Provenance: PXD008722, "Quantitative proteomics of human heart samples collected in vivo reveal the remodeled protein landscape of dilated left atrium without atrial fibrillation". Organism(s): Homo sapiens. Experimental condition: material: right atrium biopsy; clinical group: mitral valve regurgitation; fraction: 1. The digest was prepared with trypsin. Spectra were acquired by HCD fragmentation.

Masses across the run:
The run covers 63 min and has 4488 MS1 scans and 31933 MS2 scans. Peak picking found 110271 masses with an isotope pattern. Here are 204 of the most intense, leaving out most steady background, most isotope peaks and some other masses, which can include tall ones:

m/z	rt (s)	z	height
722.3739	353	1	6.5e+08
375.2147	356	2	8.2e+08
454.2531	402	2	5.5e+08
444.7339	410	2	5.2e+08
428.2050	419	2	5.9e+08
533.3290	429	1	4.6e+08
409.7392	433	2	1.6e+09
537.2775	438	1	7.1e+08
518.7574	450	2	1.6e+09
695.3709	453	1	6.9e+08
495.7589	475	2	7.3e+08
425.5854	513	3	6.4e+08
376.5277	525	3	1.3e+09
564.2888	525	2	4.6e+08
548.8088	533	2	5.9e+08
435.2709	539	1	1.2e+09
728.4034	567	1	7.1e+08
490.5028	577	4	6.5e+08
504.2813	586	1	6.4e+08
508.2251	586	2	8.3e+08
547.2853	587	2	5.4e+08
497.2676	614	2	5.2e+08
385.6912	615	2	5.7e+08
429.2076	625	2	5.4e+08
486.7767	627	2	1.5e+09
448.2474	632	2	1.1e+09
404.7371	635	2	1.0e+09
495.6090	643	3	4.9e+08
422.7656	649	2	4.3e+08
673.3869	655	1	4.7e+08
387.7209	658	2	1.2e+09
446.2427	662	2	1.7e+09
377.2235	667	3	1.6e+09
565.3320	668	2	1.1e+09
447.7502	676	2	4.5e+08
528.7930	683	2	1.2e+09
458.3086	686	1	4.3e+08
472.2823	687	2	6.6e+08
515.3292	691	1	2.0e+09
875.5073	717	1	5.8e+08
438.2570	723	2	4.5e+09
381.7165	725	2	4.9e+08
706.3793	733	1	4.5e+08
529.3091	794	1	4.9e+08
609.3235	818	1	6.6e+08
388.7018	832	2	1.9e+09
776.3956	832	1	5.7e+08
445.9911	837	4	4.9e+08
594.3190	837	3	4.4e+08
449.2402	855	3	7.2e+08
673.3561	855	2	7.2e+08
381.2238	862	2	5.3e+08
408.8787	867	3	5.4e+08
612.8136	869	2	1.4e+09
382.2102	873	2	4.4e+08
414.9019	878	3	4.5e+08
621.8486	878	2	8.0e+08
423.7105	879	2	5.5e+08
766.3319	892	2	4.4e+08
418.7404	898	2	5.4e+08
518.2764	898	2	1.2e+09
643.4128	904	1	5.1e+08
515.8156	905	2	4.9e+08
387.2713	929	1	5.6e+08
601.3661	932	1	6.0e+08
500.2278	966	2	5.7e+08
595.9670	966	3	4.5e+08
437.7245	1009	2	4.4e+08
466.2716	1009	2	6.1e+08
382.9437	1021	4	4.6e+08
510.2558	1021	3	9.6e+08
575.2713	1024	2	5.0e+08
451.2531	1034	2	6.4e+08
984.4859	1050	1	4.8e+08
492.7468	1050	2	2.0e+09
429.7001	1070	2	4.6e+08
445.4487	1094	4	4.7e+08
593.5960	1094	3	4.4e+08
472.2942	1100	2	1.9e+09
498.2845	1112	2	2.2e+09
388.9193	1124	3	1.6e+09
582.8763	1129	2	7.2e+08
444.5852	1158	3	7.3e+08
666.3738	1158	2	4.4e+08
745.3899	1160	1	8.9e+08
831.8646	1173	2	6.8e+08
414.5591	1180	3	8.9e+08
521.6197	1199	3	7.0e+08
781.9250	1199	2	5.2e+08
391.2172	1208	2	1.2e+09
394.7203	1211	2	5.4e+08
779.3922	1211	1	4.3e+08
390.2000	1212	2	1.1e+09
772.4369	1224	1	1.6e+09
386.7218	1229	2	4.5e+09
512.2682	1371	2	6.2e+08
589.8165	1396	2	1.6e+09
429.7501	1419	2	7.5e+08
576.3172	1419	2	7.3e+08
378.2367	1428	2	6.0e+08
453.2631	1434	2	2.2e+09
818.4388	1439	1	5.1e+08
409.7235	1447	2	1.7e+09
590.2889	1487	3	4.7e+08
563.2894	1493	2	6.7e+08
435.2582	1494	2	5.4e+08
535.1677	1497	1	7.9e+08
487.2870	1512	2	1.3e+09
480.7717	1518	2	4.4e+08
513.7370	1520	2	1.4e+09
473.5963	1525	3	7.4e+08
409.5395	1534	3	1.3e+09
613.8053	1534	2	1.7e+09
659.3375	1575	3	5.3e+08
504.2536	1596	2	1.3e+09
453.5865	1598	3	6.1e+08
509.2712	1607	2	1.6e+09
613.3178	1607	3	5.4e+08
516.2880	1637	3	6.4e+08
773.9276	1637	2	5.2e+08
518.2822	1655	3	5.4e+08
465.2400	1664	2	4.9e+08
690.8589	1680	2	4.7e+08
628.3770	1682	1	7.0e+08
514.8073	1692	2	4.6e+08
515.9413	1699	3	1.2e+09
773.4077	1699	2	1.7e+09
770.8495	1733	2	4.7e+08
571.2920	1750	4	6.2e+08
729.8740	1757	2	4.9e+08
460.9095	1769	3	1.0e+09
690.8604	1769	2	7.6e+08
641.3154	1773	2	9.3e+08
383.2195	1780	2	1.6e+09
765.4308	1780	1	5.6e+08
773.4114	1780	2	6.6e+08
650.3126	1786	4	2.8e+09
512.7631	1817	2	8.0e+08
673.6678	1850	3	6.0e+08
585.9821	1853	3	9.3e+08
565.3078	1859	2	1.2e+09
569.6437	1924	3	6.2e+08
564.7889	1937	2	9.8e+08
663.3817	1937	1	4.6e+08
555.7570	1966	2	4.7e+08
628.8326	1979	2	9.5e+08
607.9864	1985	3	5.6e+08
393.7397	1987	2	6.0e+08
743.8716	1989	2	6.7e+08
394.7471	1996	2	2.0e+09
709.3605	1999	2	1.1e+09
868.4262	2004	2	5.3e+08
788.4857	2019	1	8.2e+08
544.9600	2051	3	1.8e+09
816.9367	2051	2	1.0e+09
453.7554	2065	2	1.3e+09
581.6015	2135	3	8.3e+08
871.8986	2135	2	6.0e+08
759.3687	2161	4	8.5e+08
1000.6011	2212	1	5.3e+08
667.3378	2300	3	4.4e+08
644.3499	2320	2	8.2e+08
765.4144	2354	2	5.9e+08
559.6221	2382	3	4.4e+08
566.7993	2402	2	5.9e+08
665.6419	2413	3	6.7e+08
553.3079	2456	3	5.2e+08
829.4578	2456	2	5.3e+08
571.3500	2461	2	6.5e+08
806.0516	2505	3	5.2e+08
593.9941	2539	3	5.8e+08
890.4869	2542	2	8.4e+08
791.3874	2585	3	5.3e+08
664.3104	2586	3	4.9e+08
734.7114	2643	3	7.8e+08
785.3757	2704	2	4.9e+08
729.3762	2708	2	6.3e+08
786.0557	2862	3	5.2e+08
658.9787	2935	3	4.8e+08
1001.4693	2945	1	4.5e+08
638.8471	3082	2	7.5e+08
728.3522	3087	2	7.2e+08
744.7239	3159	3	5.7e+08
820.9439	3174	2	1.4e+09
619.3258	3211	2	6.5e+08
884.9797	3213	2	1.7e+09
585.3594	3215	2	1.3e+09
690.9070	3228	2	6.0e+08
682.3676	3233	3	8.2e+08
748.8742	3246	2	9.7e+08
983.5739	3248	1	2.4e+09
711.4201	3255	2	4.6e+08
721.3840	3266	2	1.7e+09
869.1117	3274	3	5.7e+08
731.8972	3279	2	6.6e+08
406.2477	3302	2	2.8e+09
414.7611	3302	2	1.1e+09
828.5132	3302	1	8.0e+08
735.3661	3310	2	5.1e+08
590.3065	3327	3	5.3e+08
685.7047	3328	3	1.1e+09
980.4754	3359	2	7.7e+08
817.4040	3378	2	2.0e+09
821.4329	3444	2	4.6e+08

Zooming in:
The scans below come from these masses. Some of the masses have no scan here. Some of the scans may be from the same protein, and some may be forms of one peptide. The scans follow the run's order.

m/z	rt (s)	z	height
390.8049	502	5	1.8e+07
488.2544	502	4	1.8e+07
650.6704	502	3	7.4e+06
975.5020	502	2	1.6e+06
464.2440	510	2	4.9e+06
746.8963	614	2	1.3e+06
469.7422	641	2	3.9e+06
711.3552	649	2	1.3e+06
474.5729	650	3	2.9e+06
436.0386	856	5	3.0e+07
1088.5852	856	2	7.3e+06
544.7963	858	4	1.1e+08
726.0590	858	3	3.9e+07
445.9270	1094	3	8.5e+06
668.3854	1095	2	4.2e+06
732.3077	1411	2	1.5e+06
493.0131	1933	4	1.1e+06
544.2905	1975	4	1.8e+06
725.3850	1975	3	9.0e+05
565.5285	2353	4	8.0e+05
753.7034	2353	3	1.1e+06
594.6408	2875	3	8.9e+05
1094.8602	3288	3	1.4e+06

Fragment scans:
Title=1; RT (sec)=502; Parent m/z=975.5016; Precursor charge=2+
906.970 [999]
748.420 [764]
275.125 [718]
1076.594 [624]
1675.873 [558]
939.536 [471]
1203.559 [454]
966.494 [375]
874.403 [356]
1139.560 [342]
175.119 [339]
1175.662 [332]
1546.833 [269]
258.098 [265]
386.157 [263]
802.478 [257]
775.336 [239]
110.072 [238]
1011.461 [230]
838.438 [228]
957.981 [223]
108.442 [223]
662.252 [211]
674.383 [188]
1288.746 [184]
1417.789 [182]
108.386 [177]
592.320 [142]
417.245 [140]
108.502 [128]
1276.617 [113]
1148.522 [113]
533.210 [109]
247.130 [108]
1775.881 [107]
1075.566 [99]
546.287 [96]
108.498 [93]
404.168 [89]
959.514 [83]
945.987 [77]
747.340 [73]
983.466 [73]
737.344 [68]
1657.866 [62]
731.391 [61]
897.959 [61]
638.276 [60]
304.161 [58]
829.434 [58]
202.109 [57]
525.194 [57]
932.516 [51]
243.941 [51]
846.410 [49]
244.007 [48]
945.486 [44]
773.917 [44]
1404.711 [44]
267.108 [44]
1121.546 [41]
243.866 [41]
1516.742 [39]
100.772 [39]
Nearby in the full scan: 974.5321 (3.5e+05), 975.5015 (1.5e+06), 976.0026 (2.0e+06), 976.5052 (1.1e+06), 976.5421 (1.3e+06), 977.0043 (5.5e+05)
Call: HHEEEIVHHKKEIER, probability 99%
Assigned peaks:
- 110.072: Imm-H
- 175.119: y1
- 247.130: a2
- 267.108: internal HE
- 275.125: b2
- 304.161: y2
- 386.157: b3-18
- 404.168: b3
- 417.245: y3
- 525.194: internal HEEE
- 533.210: b4
- 546.287: y4
- 662.252: b5
- 674.383: y5
- 747.340: a6
- 773.917: y12^2+
- 775.336: b6
- 802.478: y6
- 829.434: y13-18^2+
- 838.438: y13^2+
- 846.410: a7
- 874.403: b7
- 897.959: y14-18^2+
- 906.970: y14^2+
- 939.536: y7
- 966.494: parent-18^2+
- 983.466: a8
- 1011.461: b8
- 1076.594: y8
- 1148.522: b9
- 1175.662: y9
- 1276.617: b10
- 1288.746: y10
- 1404.711: b11
- 1417.789: y11
- 1546.833: y12
- 1657.866: y13-18
- 1675.873: y13
- 1775.881: b14

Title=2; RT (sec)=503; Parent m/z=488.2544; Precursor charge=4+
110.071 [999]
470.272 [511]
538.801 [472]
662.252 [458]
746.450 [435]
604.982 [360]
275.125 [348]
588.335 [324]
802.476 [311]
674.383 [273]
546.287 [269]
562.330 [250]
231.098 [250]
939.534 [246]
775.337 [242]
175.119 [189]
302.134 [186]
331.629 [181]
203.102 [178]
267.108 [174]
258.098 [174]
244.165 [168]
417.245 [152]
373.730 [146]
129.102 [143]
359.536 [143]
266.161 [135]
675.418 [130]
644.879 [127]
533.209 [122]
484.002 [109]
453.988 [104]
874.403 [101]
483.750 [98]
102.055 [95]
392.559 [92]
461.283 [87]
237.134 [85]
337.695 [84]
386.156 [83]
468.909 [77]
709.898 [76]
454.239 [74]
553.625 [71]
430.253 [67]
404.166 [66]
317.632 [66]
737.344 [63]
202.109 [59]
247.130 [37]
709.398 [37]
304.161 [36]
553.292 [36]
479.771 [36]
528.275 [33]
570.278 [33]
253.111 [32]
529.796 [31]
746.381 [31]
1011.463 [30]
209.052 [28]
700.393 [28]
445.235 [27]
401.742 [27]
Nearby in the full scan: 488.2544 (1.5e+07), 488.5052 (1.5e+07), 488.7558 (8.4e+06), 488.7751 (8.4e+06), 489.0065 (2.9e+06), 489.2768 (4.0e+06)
Same neutral mass as scan 1, at another charge and at about the same time. Recurring here: that scan's b8, y1, y2, y3, y4, y5, y6 and y7.
Call: HHEEEIVHHKKEIER, probability 99%
Assigned peaks:
- 102.055: Imm-E
- 110.071: Imm-H
- 175.119: y1
- 237.134: internal VH
- 247.130: a2
- 266.161: internal HK
- 267.108: b4^2+
- 275.125: b2
- 304.161: y2
- 331.629: b5^2+
- 337.695: y5^2+
- 359.536: y8^3+
- 386.156: b3-18
- 392.559: y9^3+
- 401.742: y6^2+
- 404.166: b3
- 417.245: y3
- 430.253: y10^3+
- 453.988: y14^4+
- 454.239: y14^4+ isotope
- 468.909: b11^3+
- 470.272: y7^2+
- 483.750: parent-18^4+
- 484.002: parent-17^4+
- 528.275: y4-18
- 529.796: y8-18^2+
- 533.209: b4
- 538.801: y8^2+
- 546.287: y4
- 588.335: y9^2+
- 604.982: y14^3+
- 644.879: y10^2+
- 662.252: b5
- 674.383: y5
- 700.393: y11-18^2+
- 709.398: y11^2+
- 775.337: b6
- 802.476: y6
- 874.403: b7
- 939.534: y7
- 1011.463: b8
Further peaks fit a co-eluting peptide: TEALTSAKR, 2+, precursor 488.78. Ions: b2 231.098, b3 302.134, y4 461.283, y5 562.330, y6 675.418, y7 746.450

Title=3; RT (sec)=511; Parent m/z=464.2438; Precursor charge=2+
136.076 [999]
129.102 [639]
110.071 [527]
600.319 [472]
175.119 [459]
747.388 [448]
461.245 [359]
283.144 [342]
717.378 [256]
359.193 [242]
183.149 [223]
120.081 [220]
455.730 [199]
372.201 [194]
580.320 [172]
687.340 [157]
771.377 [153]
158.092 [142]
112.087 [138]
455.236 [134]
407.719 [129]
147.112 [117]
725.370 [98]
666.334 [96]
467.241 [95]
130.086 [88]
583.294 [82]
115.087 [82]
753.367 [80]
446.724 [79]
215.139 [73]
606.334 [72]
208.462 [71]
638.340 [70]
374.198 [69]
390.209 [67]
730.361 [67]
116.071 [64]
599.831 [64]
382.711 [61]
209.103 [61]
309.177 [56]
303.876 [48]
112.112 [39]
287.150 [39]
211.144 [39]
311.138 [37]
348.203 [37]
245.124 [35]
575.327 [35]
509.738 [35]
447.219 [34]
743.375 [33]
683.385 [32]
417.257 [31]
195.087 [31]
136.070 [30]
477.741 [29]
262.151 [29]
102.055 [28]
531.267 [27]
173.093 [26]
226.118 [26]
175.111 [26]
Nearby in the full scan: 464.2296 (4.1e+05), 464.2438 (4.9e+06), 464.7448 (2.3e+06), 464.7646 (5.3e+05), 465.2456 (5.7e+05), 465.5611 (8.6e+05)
Call: YFRAQSR, probability 99%
Assigned peaks:
- 112.087: Imm-R-17
- 120.081: Imm-F
- 136.076: Imm-Y
- 158.092: y1-17
- 175.119: y1
- 245.124: y2-17
- 262.151: y2
- 283.144: a2
- 309.177: y5^2+
- 311.138: b2
- 372.201: y3-18
- 374.198: y6-17^2+
- 382.711: y6^2+
- 390.209: y3
- 455.236: parent-18^2+
- 455.730: parent-17^2+
- 461.245: y4
- 467.241: b3
- 600.319: y5-17
- 638.340: a5
- 666.334: b5
- 725.370: a6
- 747.388: y6-17
- 753.367: b6

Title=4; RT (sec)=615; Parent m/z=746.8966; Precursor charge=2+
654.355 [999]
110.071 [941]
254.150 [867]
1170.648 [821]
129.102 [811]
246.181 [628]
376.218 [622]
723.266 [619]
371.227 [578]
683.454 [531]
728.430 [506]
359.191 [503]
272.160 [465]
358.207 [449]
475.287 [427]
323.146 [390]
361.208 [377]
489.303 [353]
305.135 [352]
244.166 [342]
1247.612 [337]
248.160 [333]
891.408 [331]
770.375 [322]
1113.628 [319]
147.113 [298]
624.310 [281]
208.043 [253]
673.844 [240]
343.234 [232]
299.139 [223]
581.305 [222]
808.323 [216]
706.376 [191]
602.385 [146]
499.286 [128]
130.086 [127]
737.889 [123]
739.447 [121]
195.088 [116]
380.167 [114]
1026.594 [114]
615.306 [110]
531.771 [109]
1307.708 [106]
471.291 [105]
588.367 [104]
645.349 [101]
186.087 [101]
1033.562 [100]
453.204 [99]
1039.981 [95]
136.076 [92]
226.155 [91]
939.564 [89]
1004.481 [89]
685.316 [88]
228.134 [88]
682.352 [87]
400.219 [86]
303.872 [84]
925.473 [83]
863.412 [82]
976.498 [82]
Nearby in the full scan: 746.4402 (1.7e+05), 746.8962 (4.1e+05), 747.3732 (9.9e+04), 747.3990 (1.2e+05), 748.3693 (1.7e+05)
Call: GQHGSSSLHIKDVK, probability 99%
Assigned peaks:
- 110.071: Imm-H
- 129.102: y1-18
- 130.086: y1-17
- 147.113: y1
- 186.087: b2
- 195.088: internal HG
- 246.181: y2
- 305.135: b3-18
- 323.146: b3
- 361.208: y3
- 380.167: b4
- 471.291: y4-18
- 489.303: y4
- 602.385: y5
- 615.306: b12-18^2+
- 624.310: b12^2+
- 645.349: y12-18^2+
- 654.355: y12^2+
- 673.844: b13^2+
- 737.889: parent-18^2+
- 739.447: y6
- 863.412: a9
- 891.408: b9
- 939.564: y8
- 1026.594: y9
- 1113.628: y10
- 1170.648: y11
- 1247.612: b12
- 1307.708: y12

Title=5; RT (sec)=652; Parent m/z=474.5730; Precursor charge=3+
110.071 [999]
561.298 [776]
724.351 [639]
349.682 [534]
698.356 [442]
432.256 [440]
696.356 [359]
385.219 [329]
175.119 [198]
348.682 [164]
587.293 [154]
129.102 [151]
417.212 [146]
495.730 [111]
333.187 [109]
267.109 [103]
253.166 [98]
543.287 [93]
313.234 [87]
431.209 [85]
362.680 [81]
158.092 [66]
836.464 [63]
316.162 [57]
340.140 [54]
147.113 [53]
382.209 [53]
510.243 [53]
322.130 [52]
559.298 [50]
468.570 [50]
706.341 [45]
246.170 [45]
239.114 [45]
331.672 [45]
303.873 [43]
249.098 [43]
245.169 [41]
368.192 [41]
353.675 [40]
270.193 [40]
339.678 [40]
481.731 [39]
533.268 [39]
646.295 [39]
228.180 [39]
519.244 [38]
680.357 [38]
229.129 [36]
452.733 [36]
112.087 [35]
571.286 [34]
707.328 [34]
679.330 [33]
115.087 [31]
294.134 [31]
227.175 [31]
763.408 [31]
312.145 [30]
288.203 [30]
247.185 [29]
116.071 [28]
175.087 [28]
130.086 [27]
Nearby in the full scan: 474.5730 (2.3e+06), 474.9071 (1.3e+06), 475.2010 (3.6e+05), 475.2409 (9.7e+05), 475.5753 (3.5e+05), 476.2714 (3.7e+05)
Call: LRDW[Oxidation]HHEVSAR, probability 90%
Assigned peaks:
- 110.071: Imm-H
- 112.087: Imm-R-17
- 158.092: y1-17
- 175.119: y1
- 229.129: y2-17
- 239.114: internal HE-28
- 249.098: internal HE-18
- 253.166: b2-17
- 267.109: internal HE
- 270.193: b2
- 312.145: internal W[Oxidation]H-28
- 316.162: y3-17
- 333.187: y3
- 340.140: internal W[Oxidation]H
- 349.682: y6^2+
- 353.675: b5-18^2+
- 362.680: b5^2+
- 368.192: b3-17
- 385.219: b3
- 431.209: b6^2+
- 432.256: y4
- 468.570: parent-18^3+
- 495.730: b7^2+
- 510.243: y8-18^2+
- 519.244: y8^2+
- 543.287: y5-18
- 559.298: a4
- 561.298: y5
- 587.293: b4
- 646.295: y10-17^2+
- 696.356: a5
- 698.356: y6
- 706.341: b5-18
- 707.328: b5-17
- 724.351: b5

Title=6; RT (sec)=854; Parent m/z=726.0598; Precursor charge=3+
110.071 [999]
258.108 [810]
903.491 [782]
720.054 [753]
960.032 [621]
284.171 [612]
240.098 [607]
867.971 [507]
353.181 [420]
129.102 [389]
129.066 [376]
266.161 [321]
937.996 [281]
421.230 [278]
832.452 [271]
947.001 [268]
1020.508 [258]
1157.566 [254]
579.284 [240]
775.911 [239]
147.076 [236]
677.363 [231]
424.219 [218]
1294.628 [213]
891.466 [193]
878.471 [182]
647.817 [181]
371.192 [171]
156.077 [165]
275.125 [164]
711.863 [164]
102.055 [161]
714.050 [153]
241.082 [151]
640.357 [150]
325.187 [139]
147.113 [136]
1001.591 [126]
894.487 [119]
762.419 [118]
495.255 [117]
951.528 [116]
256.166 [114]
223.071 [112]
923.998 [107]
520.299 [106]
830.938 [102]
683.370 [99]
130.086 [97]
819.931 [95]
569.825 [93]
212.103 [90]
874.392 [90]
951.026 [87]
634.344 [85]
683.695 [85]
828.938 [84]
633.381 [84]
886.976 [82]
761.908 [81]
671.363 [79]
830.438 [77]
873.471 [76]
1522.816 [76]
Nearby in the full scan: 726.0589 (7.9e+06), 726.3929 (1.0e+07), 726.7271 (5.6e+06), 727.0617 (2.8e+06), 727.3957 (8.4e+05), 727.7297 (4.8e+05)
Call: EQLAALKKHHEEEIVHHK, probability 99%
Assigned peaks:
- 102.055: a1
- 110.071: Imm-H
- 129.102: y1-18
- 130.086: y1-17
- 147.113: y1
- 240.098: b2-18
- 241.082: b2-17
- 256.166: internal LAA
- 258.108: b2
- 266.161: y2-18
- 275.125: internal HH
- 284.171: y2
- 353.181: b3-18
- 371.192: b3
- 421.230: y3
- 424.219: b4-18
- 495.255: b5-18
- 520.299: y4
- 569.825: b10-18^2+
- 579.284: y9^2+
- 633.381: y5
- 634.344: b11-18^2+
- 640.357: y16^3+
- 647.817: y10^2+
- 711.863: y11^2+
- 720.054: parent-18^3+
- 762.419: y6
- 775.911: y12^2+
- 819.931: b14-18^2+
- 828.938: b14^2+
- 832.452: y13^2+
- 867.971: y14^2+
- 878.471: b15^2+
- 891.466: y7
- 894.487: y15-18^2+
- 903.491: y15^2+
- 937.996: b16-18^2+
- 947.001: b16^2+
- 951.026: y16-18^2+
- 951.528: y16-17^2+
- 960.032: y16^2+
- 1001.591: b9-18
- 1020.508: y8
- 1157.566: y9
- 1294.628: y10

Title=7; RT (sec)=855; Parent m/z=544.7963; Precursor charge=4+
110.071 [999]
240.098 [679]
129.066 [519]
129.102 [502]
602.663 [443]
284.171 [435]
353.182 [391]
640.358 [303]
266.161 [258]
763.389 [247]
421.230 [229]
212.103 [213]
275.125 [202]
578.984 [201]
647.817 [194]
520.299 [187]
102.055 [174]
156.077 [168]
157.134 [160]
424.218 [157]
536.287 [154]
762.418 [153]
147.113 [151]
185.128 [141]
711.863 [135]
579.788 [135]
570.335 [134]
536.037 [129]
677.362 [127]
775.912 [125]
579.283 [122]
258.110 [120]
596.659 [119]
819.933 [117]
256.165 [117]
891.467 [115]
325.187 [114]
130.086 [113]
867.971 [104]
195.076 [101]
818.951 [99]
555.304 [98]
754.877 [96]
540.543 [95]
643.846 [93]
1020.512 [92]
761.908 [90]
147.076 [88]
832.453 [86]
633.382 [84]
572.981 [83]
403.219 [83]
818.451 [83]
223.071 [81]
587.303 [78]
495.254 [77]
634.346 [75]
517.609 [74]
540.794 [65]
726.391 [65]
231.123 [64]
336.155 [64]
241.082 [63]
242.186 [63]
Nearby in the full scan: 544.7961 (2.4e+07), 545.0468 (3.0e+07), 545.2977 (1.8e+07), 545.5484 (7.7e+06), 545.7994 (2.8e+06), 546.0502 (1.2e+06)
The same neutral mass as scan 6, at another charge and at about the same time. The peaks in common include that scan's y8, y9^2+, y10^2+, y11^2+, y12^2+, y13^2+, y14^2+ and y16^3+.
Call: EQLAALKKHHEEEIVHHK, probability 99%
Assigned peaks:
- 102.055: a1
- 110.071: Imm-H
- 129.102: y1-18
- 130.086: y1-17
- 147.113: y1
- 157.134: internal LA-28
- 185.128: internal LA
- 240.098: b2-18
- 241.082: b2-17
- 242.186: internal LK
- 256.165: internal LAA
- 258.110: b2
- 266.161: y2-18
- 275.125: internal HH
- 284.171: y2
- 353.182: b3-18
- 403.219: y3-18
- 421.230: y3
- 424.218: b4-18
- 495.254: b5-18
- 517.609: y12^3+
- 520.299: y4
- 540.543: parent-17^4+
- 540.794: parent-17^4+ isotope
- 555.304: y13^3+
- 578.984: y14^3+
- 579.283: y9^2+
- 579.788: y9^2+ isotope
- 602.663: y15^3+
- 633.382: y5
- 634.346: b11-18^2+
- 640.358: y16^3+
- 647.817: y10^2+
- 677.362: b17^3+
- 711.863: y11^2+
- 762.418: y6
- 763.389: b13-18^2+
- 775.912: y12^2+
- 819.933: b14-18^2+
- 832.453: y13^2+
- 867.971: y14^2+
- 891.467: y7
- 1020.512: y8

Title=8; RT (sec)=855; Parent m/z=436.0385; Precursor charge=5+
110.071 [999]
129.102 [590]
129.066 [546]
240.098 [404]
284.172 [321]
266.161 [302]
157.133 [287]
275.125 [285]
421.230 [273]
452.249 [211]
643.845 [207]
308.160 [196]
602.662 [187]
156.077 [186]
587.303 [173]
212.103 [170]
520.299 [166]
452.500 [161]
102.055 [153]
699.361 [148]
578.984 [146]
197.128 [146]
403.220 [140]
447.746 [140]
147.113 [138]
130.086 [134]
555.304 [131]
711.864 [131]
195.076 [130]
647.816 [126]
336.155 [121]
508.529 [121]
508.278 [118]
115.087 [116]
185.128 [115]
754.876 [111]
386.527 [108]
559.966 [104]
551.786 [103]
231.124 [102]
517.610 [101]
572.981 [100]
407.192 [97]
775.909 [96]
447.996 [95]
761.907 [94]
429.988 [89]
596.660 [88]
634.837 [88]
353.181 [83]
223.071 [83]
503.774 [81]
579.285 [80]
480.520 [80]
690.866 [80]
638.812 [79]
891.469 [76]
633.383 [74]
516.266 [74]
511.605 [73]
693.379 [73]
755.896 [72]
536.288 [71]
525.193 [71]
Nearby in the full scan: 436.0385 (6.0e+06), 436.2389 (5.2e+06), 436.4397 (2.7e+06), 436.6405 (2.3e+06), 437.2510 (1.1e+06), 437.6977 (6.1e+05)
The same neutral mass as scan 7, in a different charge state and at about the same time. Recurring here: that scan's y9^2+, y10^2+, y11^2+, y12^2+, y12^3+, y13^3+, y14^3+ and y15^3+.
Call: EQLAALKKHHEEEIVHHK, probability 99%
Assigned peaks:
- 102.055: a1
- 110.071: Imm-H
- 129.102: y1-18
- 130.086: y1-17
- 147.113: y1
- 157.133: internal LA-28
- 185.128: internal LA
- 240.098: b2-18
- 266.161: y2-18
- 275.125: internal HH
- 284.172: y2
- 353.181: b3-18
- 386.527: y9^3+
- 403.220: y3-18
- 421.230: y3
- 517.610: y12^3+
- 520.299: y4
- 525.193: internal HEEE
- 555.304: y13^3+
- 578.984: y14^3+
- 579.285: y9^2+
- 602.662: y15^3+
- 633.383: y5
- 634.837: b11-17^2+
- 638.812: y10-18^2+
- 647.816: y10^2+
- 699.361: b12-17^2+
- 711.864: y11^2+
- 775.909: y12^2+
- 891.469: y7

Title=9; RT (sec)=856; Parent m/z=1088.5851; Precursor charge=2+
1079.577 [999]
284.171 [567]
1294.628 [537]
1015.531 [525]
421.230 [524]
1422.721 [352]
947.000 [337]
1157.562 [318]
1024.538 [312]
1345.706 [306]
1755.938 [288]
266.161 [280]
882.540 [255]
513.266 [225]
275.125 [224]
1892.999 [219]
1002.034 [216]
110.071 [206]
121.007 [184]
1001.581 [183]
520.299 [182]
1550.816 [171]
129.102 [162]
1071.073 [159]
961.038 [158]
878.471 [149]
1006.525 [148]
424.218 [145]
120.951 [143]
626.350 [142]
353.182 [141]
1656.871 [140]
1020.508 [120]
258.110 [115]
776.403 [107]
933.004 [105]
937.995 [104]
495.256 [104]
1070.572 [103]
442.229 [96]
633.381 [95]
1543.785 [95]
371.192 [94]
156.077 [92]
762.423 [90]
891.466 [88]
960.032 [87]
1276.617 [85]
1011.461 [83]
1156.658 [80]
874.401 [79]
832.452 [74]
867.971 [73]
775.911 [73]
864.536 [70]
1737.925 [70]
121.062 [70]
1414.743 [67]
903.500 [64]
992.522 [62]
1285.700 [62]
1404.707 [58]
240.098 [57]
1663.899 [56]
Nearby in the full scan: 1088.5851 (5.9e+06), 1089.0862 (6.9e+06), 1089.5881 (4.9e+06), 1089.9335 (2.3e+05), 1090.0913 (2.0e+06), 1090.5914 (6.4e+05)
The same neutral mass as scan 7, in a different charge state and at about the same time. Recurring here: that scan's y4, y5, y6, y7, y8, y12^2+, y13^2+ and y14^2+.
Call: EQLAALKKHHEEEIVHHK, probability 99%
Assigned peaks:
- 110.071: Imm-H
- 129.102: y1-18
- 240.098: b2-18
- 258.110: b2
- 266.161: y2-18
- 275.125: internal HH
- 284.171: y2
- 353.182: b3-18
- 371.192: b3
- 421.230: y3
- 424.218: b4-18
- 442.229: b4
- 495.256: b5-18
- 513.266: b5
- 520.299: y4
- 626.350: b6
- 633.381: y5
- 762.423: y6
- 775.911: y12^2+
- 832.452: y13^2+
- 864.536: b8-18
- 867.971: y14^2+
- 878.471: b15^2+
- 882.540: b8
- 891.466: y7
- 937.995: b16-18^2+
- 947.000: b16^2+
- 960.032: y16^2+
- 1001.581: b9-18
- 1006.525: b17-18^2+
- 1015.531: b17^2+
- 1020.508: y8
- 1079.577: parent-18^2+
- 1156.658: b10
- 1157.562: y9
- 1276.617: y10-18
- 1285.700: b11
- 1294.628: y10
- 1404.707: y11-18
- 1414.743: b12
- 1422.721: y11
- 1543.785: b13
- 1550.816: y12
- 1656.871: b14
- 1663.899: y13
- 1737.925: b15-18
- 1755.938: b15
- 1892.999: b16

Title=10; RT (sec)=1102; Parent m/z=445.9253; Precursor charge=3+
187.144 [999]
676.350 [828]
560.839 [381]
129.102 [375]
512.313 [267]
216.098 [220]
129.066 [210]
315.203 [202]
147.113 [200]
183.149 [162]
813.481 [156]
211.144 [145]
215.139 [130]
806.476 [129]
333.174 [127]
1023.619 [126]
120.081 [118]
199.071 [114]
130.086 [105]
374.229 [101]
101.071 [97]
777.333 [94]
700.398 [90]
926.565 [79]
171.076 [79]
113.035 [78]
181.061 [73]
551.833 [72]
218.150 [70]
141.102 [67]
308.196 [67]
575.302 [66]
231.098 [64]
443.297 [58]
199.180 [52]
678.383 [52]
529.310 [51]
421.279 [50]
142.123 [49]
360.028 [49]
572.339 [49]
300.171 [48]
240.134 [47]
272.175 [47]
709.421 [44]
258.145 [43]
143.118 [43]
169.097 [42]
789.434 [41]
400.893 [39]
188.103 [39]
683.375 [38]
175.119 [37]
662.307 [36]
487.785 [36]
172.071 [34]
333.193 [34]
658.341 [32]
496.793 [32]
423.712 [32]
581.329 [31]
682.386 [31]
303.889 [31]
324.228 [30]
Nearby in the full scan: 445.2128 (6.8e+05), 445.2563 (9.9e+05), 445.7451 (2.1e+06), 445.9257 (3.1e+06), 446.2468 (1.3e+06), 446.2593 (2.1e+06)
Call: TNPPLIQEKPAK, probability 99%
Assigned peaks:
- 101.071: Imm-Q
- 129.102: y1-18
- 130.086: y1-17
- 147.113: y1
- 188.103: a2
- 199.071: b2-17
- 216.098: b2
- 218.150: y2
- 308.196: internal PPL
- 315.203: y3
- 324.228: internal PLI
- 374.229: y10^3+
- 421.279: internal PPLI
- 443.297: y4
- 512.313: y9^2+
- 551.833: y10-18^2+
- 560.839: y10^2+
- 572.339: y5
- 581.329: internal PLIQE
- 678.383: internal PPLIQE
- 682.386: y6-18
- 683.375: y6-17
- 700.398: y6
- 709.421: internal PLIQEK
- 813.481: y7
- 926.565: y8
- 1023.619: y9

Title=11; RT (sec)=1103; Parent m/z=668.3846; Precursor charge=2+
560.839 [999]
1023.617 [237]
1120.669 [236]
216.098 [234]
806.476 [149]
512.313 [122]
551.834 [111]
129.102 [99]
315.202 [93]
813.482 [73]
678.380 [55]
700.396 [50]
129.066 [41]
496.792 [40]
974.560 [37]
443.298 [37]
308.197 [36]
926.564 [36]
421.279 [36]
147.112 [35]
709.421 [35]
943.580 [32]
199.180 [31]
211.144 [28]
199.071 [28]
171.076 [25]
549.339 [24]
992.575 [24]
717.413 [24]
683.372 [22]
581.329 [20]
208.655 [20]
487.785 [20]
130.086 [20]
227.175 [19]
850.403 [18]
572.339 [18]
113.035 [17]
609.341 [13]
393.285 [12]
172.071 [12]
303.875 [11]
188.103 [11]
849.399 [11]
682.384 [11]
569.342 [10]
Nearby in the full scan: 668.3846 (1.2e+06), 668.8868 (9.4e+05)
Same neutral mass as scan 10, in a different charge state and at about the same time. Shared peaks include scan 10's y4, y5, y6, y7, y8, y9, y9^2+ and y10^2+.
Call: TNPPLIQEKPAK, probability 99%
Assigned peaks:
- 129.102: y1-18
- 130.086: y1-17
- 147.112: y1
- 188.103: a2
- 199.071: b2-17
- 199.180: internal LI-28
- 211.144: internal PL
- 216.098: b2
- 227.175: internal LI
- 308.197: internal PPL
- 315.202: y3
- 421.279: internal PPLI
- 443.298: y4
- 512.313: y9^2+
- 549.339: internal PPLIQ
- 551.834: y10-18^2+
- 560.839: y10^2+
- 572.339: y5
- 581.329: internal PLIQE
- 609.341: y11-17^2+
- 678.380: internal PPLIQE
- 682.384: y6-18
- 683.372: y6-17
- 700.396: y6
- 709.421: internal PLIQEK
- 813.482: y7
- 926.564: y8
- 1023.617: y9
- 1120.669: y10

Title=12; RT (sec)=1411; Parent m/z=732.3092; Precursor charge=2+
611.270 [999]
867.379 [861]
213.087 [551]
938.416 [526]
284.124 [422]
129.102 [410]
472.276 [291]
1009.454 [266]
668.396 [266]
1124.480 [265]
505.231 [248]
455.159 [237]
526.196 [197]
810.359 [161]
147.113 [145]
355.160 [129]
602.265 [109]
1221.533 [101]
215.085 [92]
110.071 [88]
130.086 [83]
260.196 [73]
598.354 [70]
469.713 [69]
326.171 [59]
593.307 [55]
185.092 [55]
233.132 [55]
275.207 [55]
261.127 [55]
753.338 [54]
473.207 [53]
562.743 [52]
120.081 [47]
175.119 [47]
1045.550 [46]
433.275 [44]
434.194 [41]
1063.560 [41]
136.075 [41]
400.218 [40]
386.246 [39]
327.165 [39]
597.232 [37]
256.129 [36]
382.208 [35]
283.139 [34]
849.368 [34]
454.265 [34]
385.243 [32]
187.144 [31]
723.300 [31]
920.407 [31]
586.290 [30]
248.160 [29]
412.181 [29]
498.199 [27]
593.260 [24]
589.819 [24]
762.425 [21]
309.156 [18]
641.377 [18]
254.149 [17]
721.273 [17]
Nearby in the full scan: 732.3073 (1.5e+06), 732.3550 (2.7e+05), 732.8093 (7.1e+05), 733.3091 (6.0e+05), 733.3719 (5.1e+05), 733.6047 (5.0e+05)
Call: C[Pyro-carbamidomethyl]VPDAAGGC[Carbamidomethyl]C[Carbamidomethyl]GTKK, probability 75%
Assigned peaks:
- 129.102: y1-18
- 130.086: y1-17
- 147.113: y1
- 185.092: internal PD-28
- 213.087: internal PD
- 215.085: a2
- 275.207: y2
- 284.124: internal PDA
- 355.160: internal PDAA
- 412.181: internal PDAAG
- 433.275: y4
- 434.194: y8^2+
- 455.159: b4
- 469.713: y9^2+
- 498.199: a5
- 505.231: y10^2+
- 526.196: b5
- 562.743: y11^2+
- 593.307: y5
- 597.232: b6
- 602.265: y12-18^2+
- 611.270: y12^2+
- 723.300: parent-18^2+
- 753.338: y6
- 810.359: y7
- 849.368: y8-18
- 867.379: y8
- 920.407: y9-18
- 938.416: y9
- 1009.454: y10
- 1124.480: y11
- 1221.533: y12

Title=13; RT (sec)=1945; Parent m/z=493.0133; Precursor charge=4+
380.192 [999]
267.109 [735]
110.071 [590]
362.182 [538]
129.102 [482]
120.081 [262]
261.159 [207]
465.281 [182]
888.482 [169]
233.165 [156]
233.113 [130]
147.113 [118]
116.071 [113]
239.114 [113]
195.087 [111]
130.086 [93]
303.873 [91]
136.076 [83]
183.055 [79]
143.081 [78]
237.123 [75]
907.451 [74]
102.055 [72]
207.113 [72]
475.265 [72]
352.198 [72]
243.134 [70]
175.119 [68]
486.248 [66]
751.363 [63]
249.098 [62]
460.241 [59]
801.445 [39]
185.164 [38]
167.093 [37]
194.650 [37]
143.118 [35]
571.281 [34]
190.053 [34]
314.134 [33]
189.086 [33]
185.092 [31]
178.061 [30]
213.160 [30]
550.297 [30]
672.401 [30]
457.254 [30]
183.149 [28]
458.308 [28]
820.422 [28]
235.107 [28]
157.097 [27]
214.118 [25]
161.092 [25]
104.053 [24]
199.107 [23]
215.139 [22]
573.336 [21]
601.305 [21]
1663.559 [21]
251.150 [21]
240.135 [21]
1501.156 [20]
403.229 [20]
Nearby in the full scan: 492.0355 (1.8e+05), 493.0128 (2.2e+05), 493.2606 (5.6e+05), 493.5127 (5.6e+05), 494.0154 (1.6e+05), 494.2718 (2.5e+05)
Call: no peptide assigned

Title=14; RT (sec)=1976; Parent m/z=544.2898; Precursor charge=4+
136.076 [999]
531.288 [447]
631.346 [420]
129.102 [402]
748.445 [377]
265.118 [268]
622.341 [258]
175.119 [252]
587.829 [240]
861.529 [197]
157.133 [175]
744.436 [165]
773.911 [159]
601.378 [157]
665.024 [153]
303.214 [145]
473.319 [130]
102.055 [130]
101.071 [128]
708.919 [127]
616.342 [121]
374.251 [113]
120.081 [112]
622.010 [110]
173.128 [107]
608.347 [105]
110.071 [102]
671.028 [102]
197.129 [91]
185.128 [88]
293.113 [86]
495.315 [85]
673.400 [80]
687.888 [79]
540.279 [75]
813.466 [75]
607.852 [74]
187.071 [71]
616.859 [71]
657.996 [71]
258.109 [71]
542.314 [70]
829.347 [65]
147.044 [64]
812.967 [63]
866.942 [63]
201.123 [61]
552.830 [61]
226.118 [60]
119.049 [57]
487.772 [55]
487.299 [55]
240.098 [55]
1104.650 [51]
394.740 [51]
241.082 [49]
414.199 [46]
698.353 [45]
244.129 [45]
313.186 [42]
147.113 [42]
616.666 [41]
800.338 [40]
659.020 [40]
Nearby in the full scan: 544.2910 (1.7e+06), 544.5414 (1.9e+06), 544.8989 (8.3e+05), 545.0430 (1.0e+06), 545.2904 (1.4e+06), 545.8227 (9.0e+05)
Call: YEQEHAAIQDKLFQVAKR, probability 99%
Assigned peaks:
- 101.071: Imm-Q
- 102.055: Imm-E
- 110.071: Imm-H
- 120.081: Imm-F
- 136.076: Imm-Y
- 157.133: internal AI-28
- 175.119: y1
- 185.128: internal AI
- 240.098: internal EQ-18
- 244.129: internal DK
- 258.109: internal EQ
- 265.118: a2
- 293.113: b2
- 303.214: y2
- 313.186: internal AIQ
- 374.251: y3
- 473.319: y4
- 495.315: y8^2+
- 542.314: y14^3+
- 552.830: y9^2+
- 601.378: y5
- 607.852: y10-18^2+
- 608.347: y10-17^2+
- 616.859: y10^2+
- 671.028: y17^3+
- 673.400: y11^2+
- 708.919: y12^2+
- 744.436: y13^2+
- 748.445: y6
- 812.967: y14^2+
- 813.466: y14^2+ isotope
- 829.347: b7
- 861.529: y7
- 1104.650: y9

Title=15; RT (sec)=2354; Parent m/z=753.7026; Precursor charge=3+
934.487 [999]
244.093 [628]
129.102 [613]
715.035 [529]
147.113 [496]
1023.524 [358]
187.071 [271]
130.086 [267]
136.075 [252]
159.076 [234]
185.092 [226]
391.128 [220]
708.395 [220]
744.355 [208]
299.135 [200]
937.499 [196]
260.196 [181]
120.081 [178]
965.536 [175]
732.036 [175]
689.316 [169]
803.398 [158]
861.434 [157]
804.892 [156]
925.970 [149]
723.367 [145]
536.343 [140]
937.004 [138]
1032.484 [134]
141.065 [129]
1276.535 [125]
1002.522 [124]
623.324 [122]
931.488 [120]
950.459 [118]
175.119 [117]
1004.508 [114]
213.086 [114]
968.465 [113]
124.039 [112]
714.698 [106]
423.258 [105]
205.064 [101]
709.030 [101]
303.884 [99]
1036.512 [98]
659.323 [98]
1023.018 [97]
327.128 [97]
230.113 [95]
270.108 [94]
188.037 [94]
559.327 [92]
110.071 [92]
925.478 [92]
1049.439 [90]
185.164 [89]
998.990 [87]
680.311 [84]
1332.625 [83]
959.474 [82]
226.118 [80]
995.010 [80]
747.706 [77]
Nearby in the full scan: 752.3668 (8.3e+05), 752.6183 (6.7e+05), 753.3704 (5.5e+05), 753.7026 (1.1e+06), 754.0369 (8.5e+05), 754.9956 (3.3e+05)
Call: GEGM[Oxidation]PQYRNPFEKGDLYIK via the M+1 peak, probability 99%
Assigned peaks:
- 120.081: Imm-F
- 129.102: y1-18
- 130.086: y1-17
- 136.075: Imm-Y
- 147.113: y1
- 159.076: a2
- 187.071: b2
- 205.064: internal GM[Oxidation]
- 226.118: internal PQ
- 244.093: b3
- 260.196: y2
- 327.128: b4-64
- 391.128: b4
- 423.258: y3
- 536.343: y4
- 659.323: internal PQYRN
- 708.395: y6
- 732.036: parent-64^3+
- 925.478: y15-18^2+
- 925.970: y15-17^2+
- 934.487: y15^2+
- 965.536: y8
- 1036.512: y17^2+
- 1049.439: b9
- 1276.535: b11-17

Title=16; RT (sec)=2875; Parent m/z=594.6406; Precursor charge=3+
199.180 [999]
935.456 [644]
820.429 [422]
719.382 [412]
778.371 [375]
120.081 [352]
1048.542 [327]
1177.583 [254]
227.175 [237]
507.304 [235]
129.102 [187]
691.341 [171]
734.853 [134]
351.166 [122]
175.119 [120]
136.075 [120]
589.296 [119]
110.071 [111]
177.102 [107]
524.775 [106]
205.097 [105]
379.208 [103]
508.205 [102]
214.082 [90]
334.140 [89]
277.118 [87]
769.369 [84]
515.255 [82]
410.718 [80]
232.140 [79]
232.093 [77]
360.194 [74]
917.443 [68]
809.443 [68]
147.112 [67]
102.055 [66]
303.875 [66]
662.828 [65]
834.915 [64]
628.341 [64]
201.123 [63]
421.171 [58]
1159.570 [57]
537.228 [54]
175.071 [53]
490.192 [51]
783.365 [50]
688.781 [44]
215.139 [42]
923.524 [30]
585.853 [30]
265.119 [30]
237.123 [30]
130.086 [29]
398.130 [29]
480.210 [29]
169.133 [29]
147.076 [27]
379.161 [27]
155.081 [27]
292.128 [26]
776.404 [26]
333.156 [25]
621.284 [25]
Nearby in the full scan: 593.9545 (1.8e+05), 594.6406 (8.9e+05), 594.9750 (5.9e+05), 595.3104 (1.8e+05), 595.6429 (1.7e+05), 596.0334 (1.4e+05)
Call: LLSSGFEIDTPDKFGR, probability 99%
Assigned peaks:
- 102.055: Imm-E
- 120.081: Imm-F
- 147.076: internal SS-28
- 175.071: internal SS
- 175.119: y1
- 177.102: internal GF-28
- 199.180: a2
- 201.123: internal LS
- 205.097: internal GF
- 214.082: internal SSG-18
- 227.175: b2
- 232.093: internal SSG
- 232.140: y2
- 277.118: internal FE
- 292.128: internal SGF
- 334.140: internal GFE
- 360.194: y6^2+
- 379.161: internal SSGF
- 379.208: y3
- 410.718: y7^2+
- 421.171: internal SGFE
- 507.304: y4
- 524.775: y9^2+
- 589.296: y10^2+
- 662.828: y11^2+
- 691.341: y12^2+
- 719.382: y6
- 734.853: y13^2+
- 769.369: y14-18^2+
- 778.371: y14^2+
- 820.429: y7
- 834.915: y15^2+
- 917.443: y8-18
- 935.456: y8
- 1048.542: y9
- 1159.570: y10-18
- 1177.583: y10

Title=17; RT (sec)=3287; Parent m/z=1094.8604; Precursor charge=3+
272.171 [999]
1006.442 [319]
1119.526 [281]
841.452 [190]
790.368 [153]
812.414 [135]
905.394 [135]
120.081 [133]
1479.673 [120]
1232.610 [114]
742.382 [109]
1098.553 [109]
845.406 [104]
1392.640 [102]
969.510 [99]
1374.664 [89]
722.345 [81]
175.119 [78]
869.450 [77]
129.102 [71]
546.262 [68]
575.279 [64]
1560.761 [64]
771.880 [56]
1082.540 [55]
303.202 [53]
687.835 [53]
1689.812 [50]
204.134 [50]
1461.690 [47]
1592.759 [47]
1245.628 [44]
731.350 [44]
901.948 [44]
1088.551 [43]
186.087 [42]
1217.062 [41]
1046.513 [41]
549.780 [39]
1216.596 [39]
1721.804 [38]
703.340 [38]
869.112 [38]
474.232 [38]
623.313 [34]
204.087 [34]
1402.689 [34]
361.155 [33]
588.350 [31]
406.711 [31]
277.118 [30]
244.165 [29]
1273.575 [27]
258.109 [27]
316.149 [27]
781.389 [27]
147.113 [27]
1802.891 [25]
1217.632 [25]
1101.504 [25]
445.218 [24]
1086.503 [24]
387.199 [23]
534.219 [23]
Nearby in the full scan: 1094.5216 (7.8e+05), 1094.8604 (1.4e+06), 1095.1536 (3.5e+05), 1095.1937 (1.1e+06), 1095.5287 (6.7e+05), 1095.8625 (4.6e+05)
Call: SSNRTPVVQEFESVELSC[Carbamidomethyl]IITDSQTSDPR via the M+1 peak, probability 99%
Assigned peaks:
- 120.081: Imm-F
- 175.119: y1
- 258.109: internal QE
- 272.171: y2
- 277.118: internal EF
- 316.149: internal ESV
- 361.155: internal LSC[Carbamidomethyl]
- 387.199: y3
- 445.218: b4
- 474.232: y4
- 534.219: internal QEFE
- 546.262: b5
- 549.780: b10^2+
- 575.279: y5
- 623.313: b11^2+
- 687.835: b12^2+
- 703.340: y6
- 722.345: b13-18^2+
- 731.350: b13^2+
- 742.382: b7
- 771.880: b14-18^2+
- 790.368: y7
- 841.452: b8
- 845.406: b15^2+
- 901.948: b16^2+
- 905.394: y8
- 969.510: b9
- 1006.442: y9
- 1098.553: b10
- 1119.526: y10
- 1217.632: a11
- 1232.610: y11
- 1245.628: b11
- 1374.664: b12
- 1392.640: y12
- 1461.690: b13
- 1479.673: y13
- 1560.761: b14
- 1592.759: y14
- 1689.812: b15
- 1721.804: y15
- 1802.891: b16

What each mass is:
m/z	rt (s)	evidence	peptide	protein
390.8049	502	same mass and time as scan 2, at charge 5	HHEEEIVHHKKEIER	ATP5IF1
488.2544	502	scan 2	HHEEEIVHHKKEIER	ATP5IF1
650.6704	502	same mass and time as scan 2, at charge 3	HHEEEIVHHKKEIER	ATP5IF1
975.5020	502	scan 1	HHEEEIVHHKKEIER	ATP5IF1
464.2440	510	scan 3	YFRAQSR	ATP5IF1
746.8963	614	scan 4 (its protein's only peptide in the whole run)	GQHGSSSLHIKDVK	NCAM2 (rests on one peptide)
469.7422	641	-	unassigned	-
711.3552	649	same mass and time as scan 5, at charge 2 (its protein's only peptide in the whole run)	LRDW[Oxidation]HHEVSAR	PDLIM5 (or a close relative) (rests on one peptide)
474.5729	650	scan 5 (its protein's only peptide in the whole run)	LRDW[Oxidation]HHEVSAR	PDLIM5 (or a close relative) (rests on one peptide)
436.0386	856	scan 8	EQLAALKKHHEEEIVHHK	ATP5IF1
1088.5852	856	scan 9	EQLAALKKHHEEEIVHHK	ATP5IF1
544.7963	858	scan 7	EQLAALKKHHEEEIVHHK	ATP5IF1
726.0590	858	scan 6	EQLAALKKHHEEEIVHHK	ATP5IF1
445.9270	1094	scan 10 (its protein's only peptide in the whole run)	TNPPLIQEKPAK	EIF4G2 (rests on one peptide)
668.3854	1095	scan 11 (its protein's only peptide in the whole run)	TNPPLIQEKPAK	EIF4G2 (rests on one peptide)
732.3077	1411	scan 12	C[Pyro-carbamidomethyl]VPDAAGGC[Carbamidomethyl]C[Carbamidomethyl]GTKK (uncertain)	AS3MT, if the peptide is right
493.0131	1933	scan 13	unassigned	-
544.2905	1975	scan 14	YEQEHAAIQDKLFQVAKR	CHCHD6
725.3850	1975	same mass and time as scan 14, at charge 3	YEQEHAAIQDKLFQVAKR	CHCHD6
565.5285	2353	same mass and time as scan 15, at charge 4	GEGM[Oxidation]PQYRNPFEKGDLYIK via the M+1 peak	DNAJA2
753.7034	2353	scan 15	GEGM[Oxidation]PQYRNPFEKGDLYIK via the M+1 peak	DNAJA2
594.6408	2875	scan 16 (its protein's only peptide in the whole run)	LLSSGFEIDTPDKFGR	ANKRD44 (rests on one peptide)
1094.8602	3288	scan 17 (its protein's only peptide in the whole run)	SSNRTPVVQEFESVELSC[Carbamidomethyl]IITDSQTSDPR via the M+1 peak	JAM3 (rests on one peptide)

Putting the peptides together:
- Scans 1, 2, 3, 6, 7, 8 and 9: 3 peptides of ATPase inhibitor, mitochondrial (ATP5IF1, Q9UII2). These scans cover residues 58-87 of its 106 residues.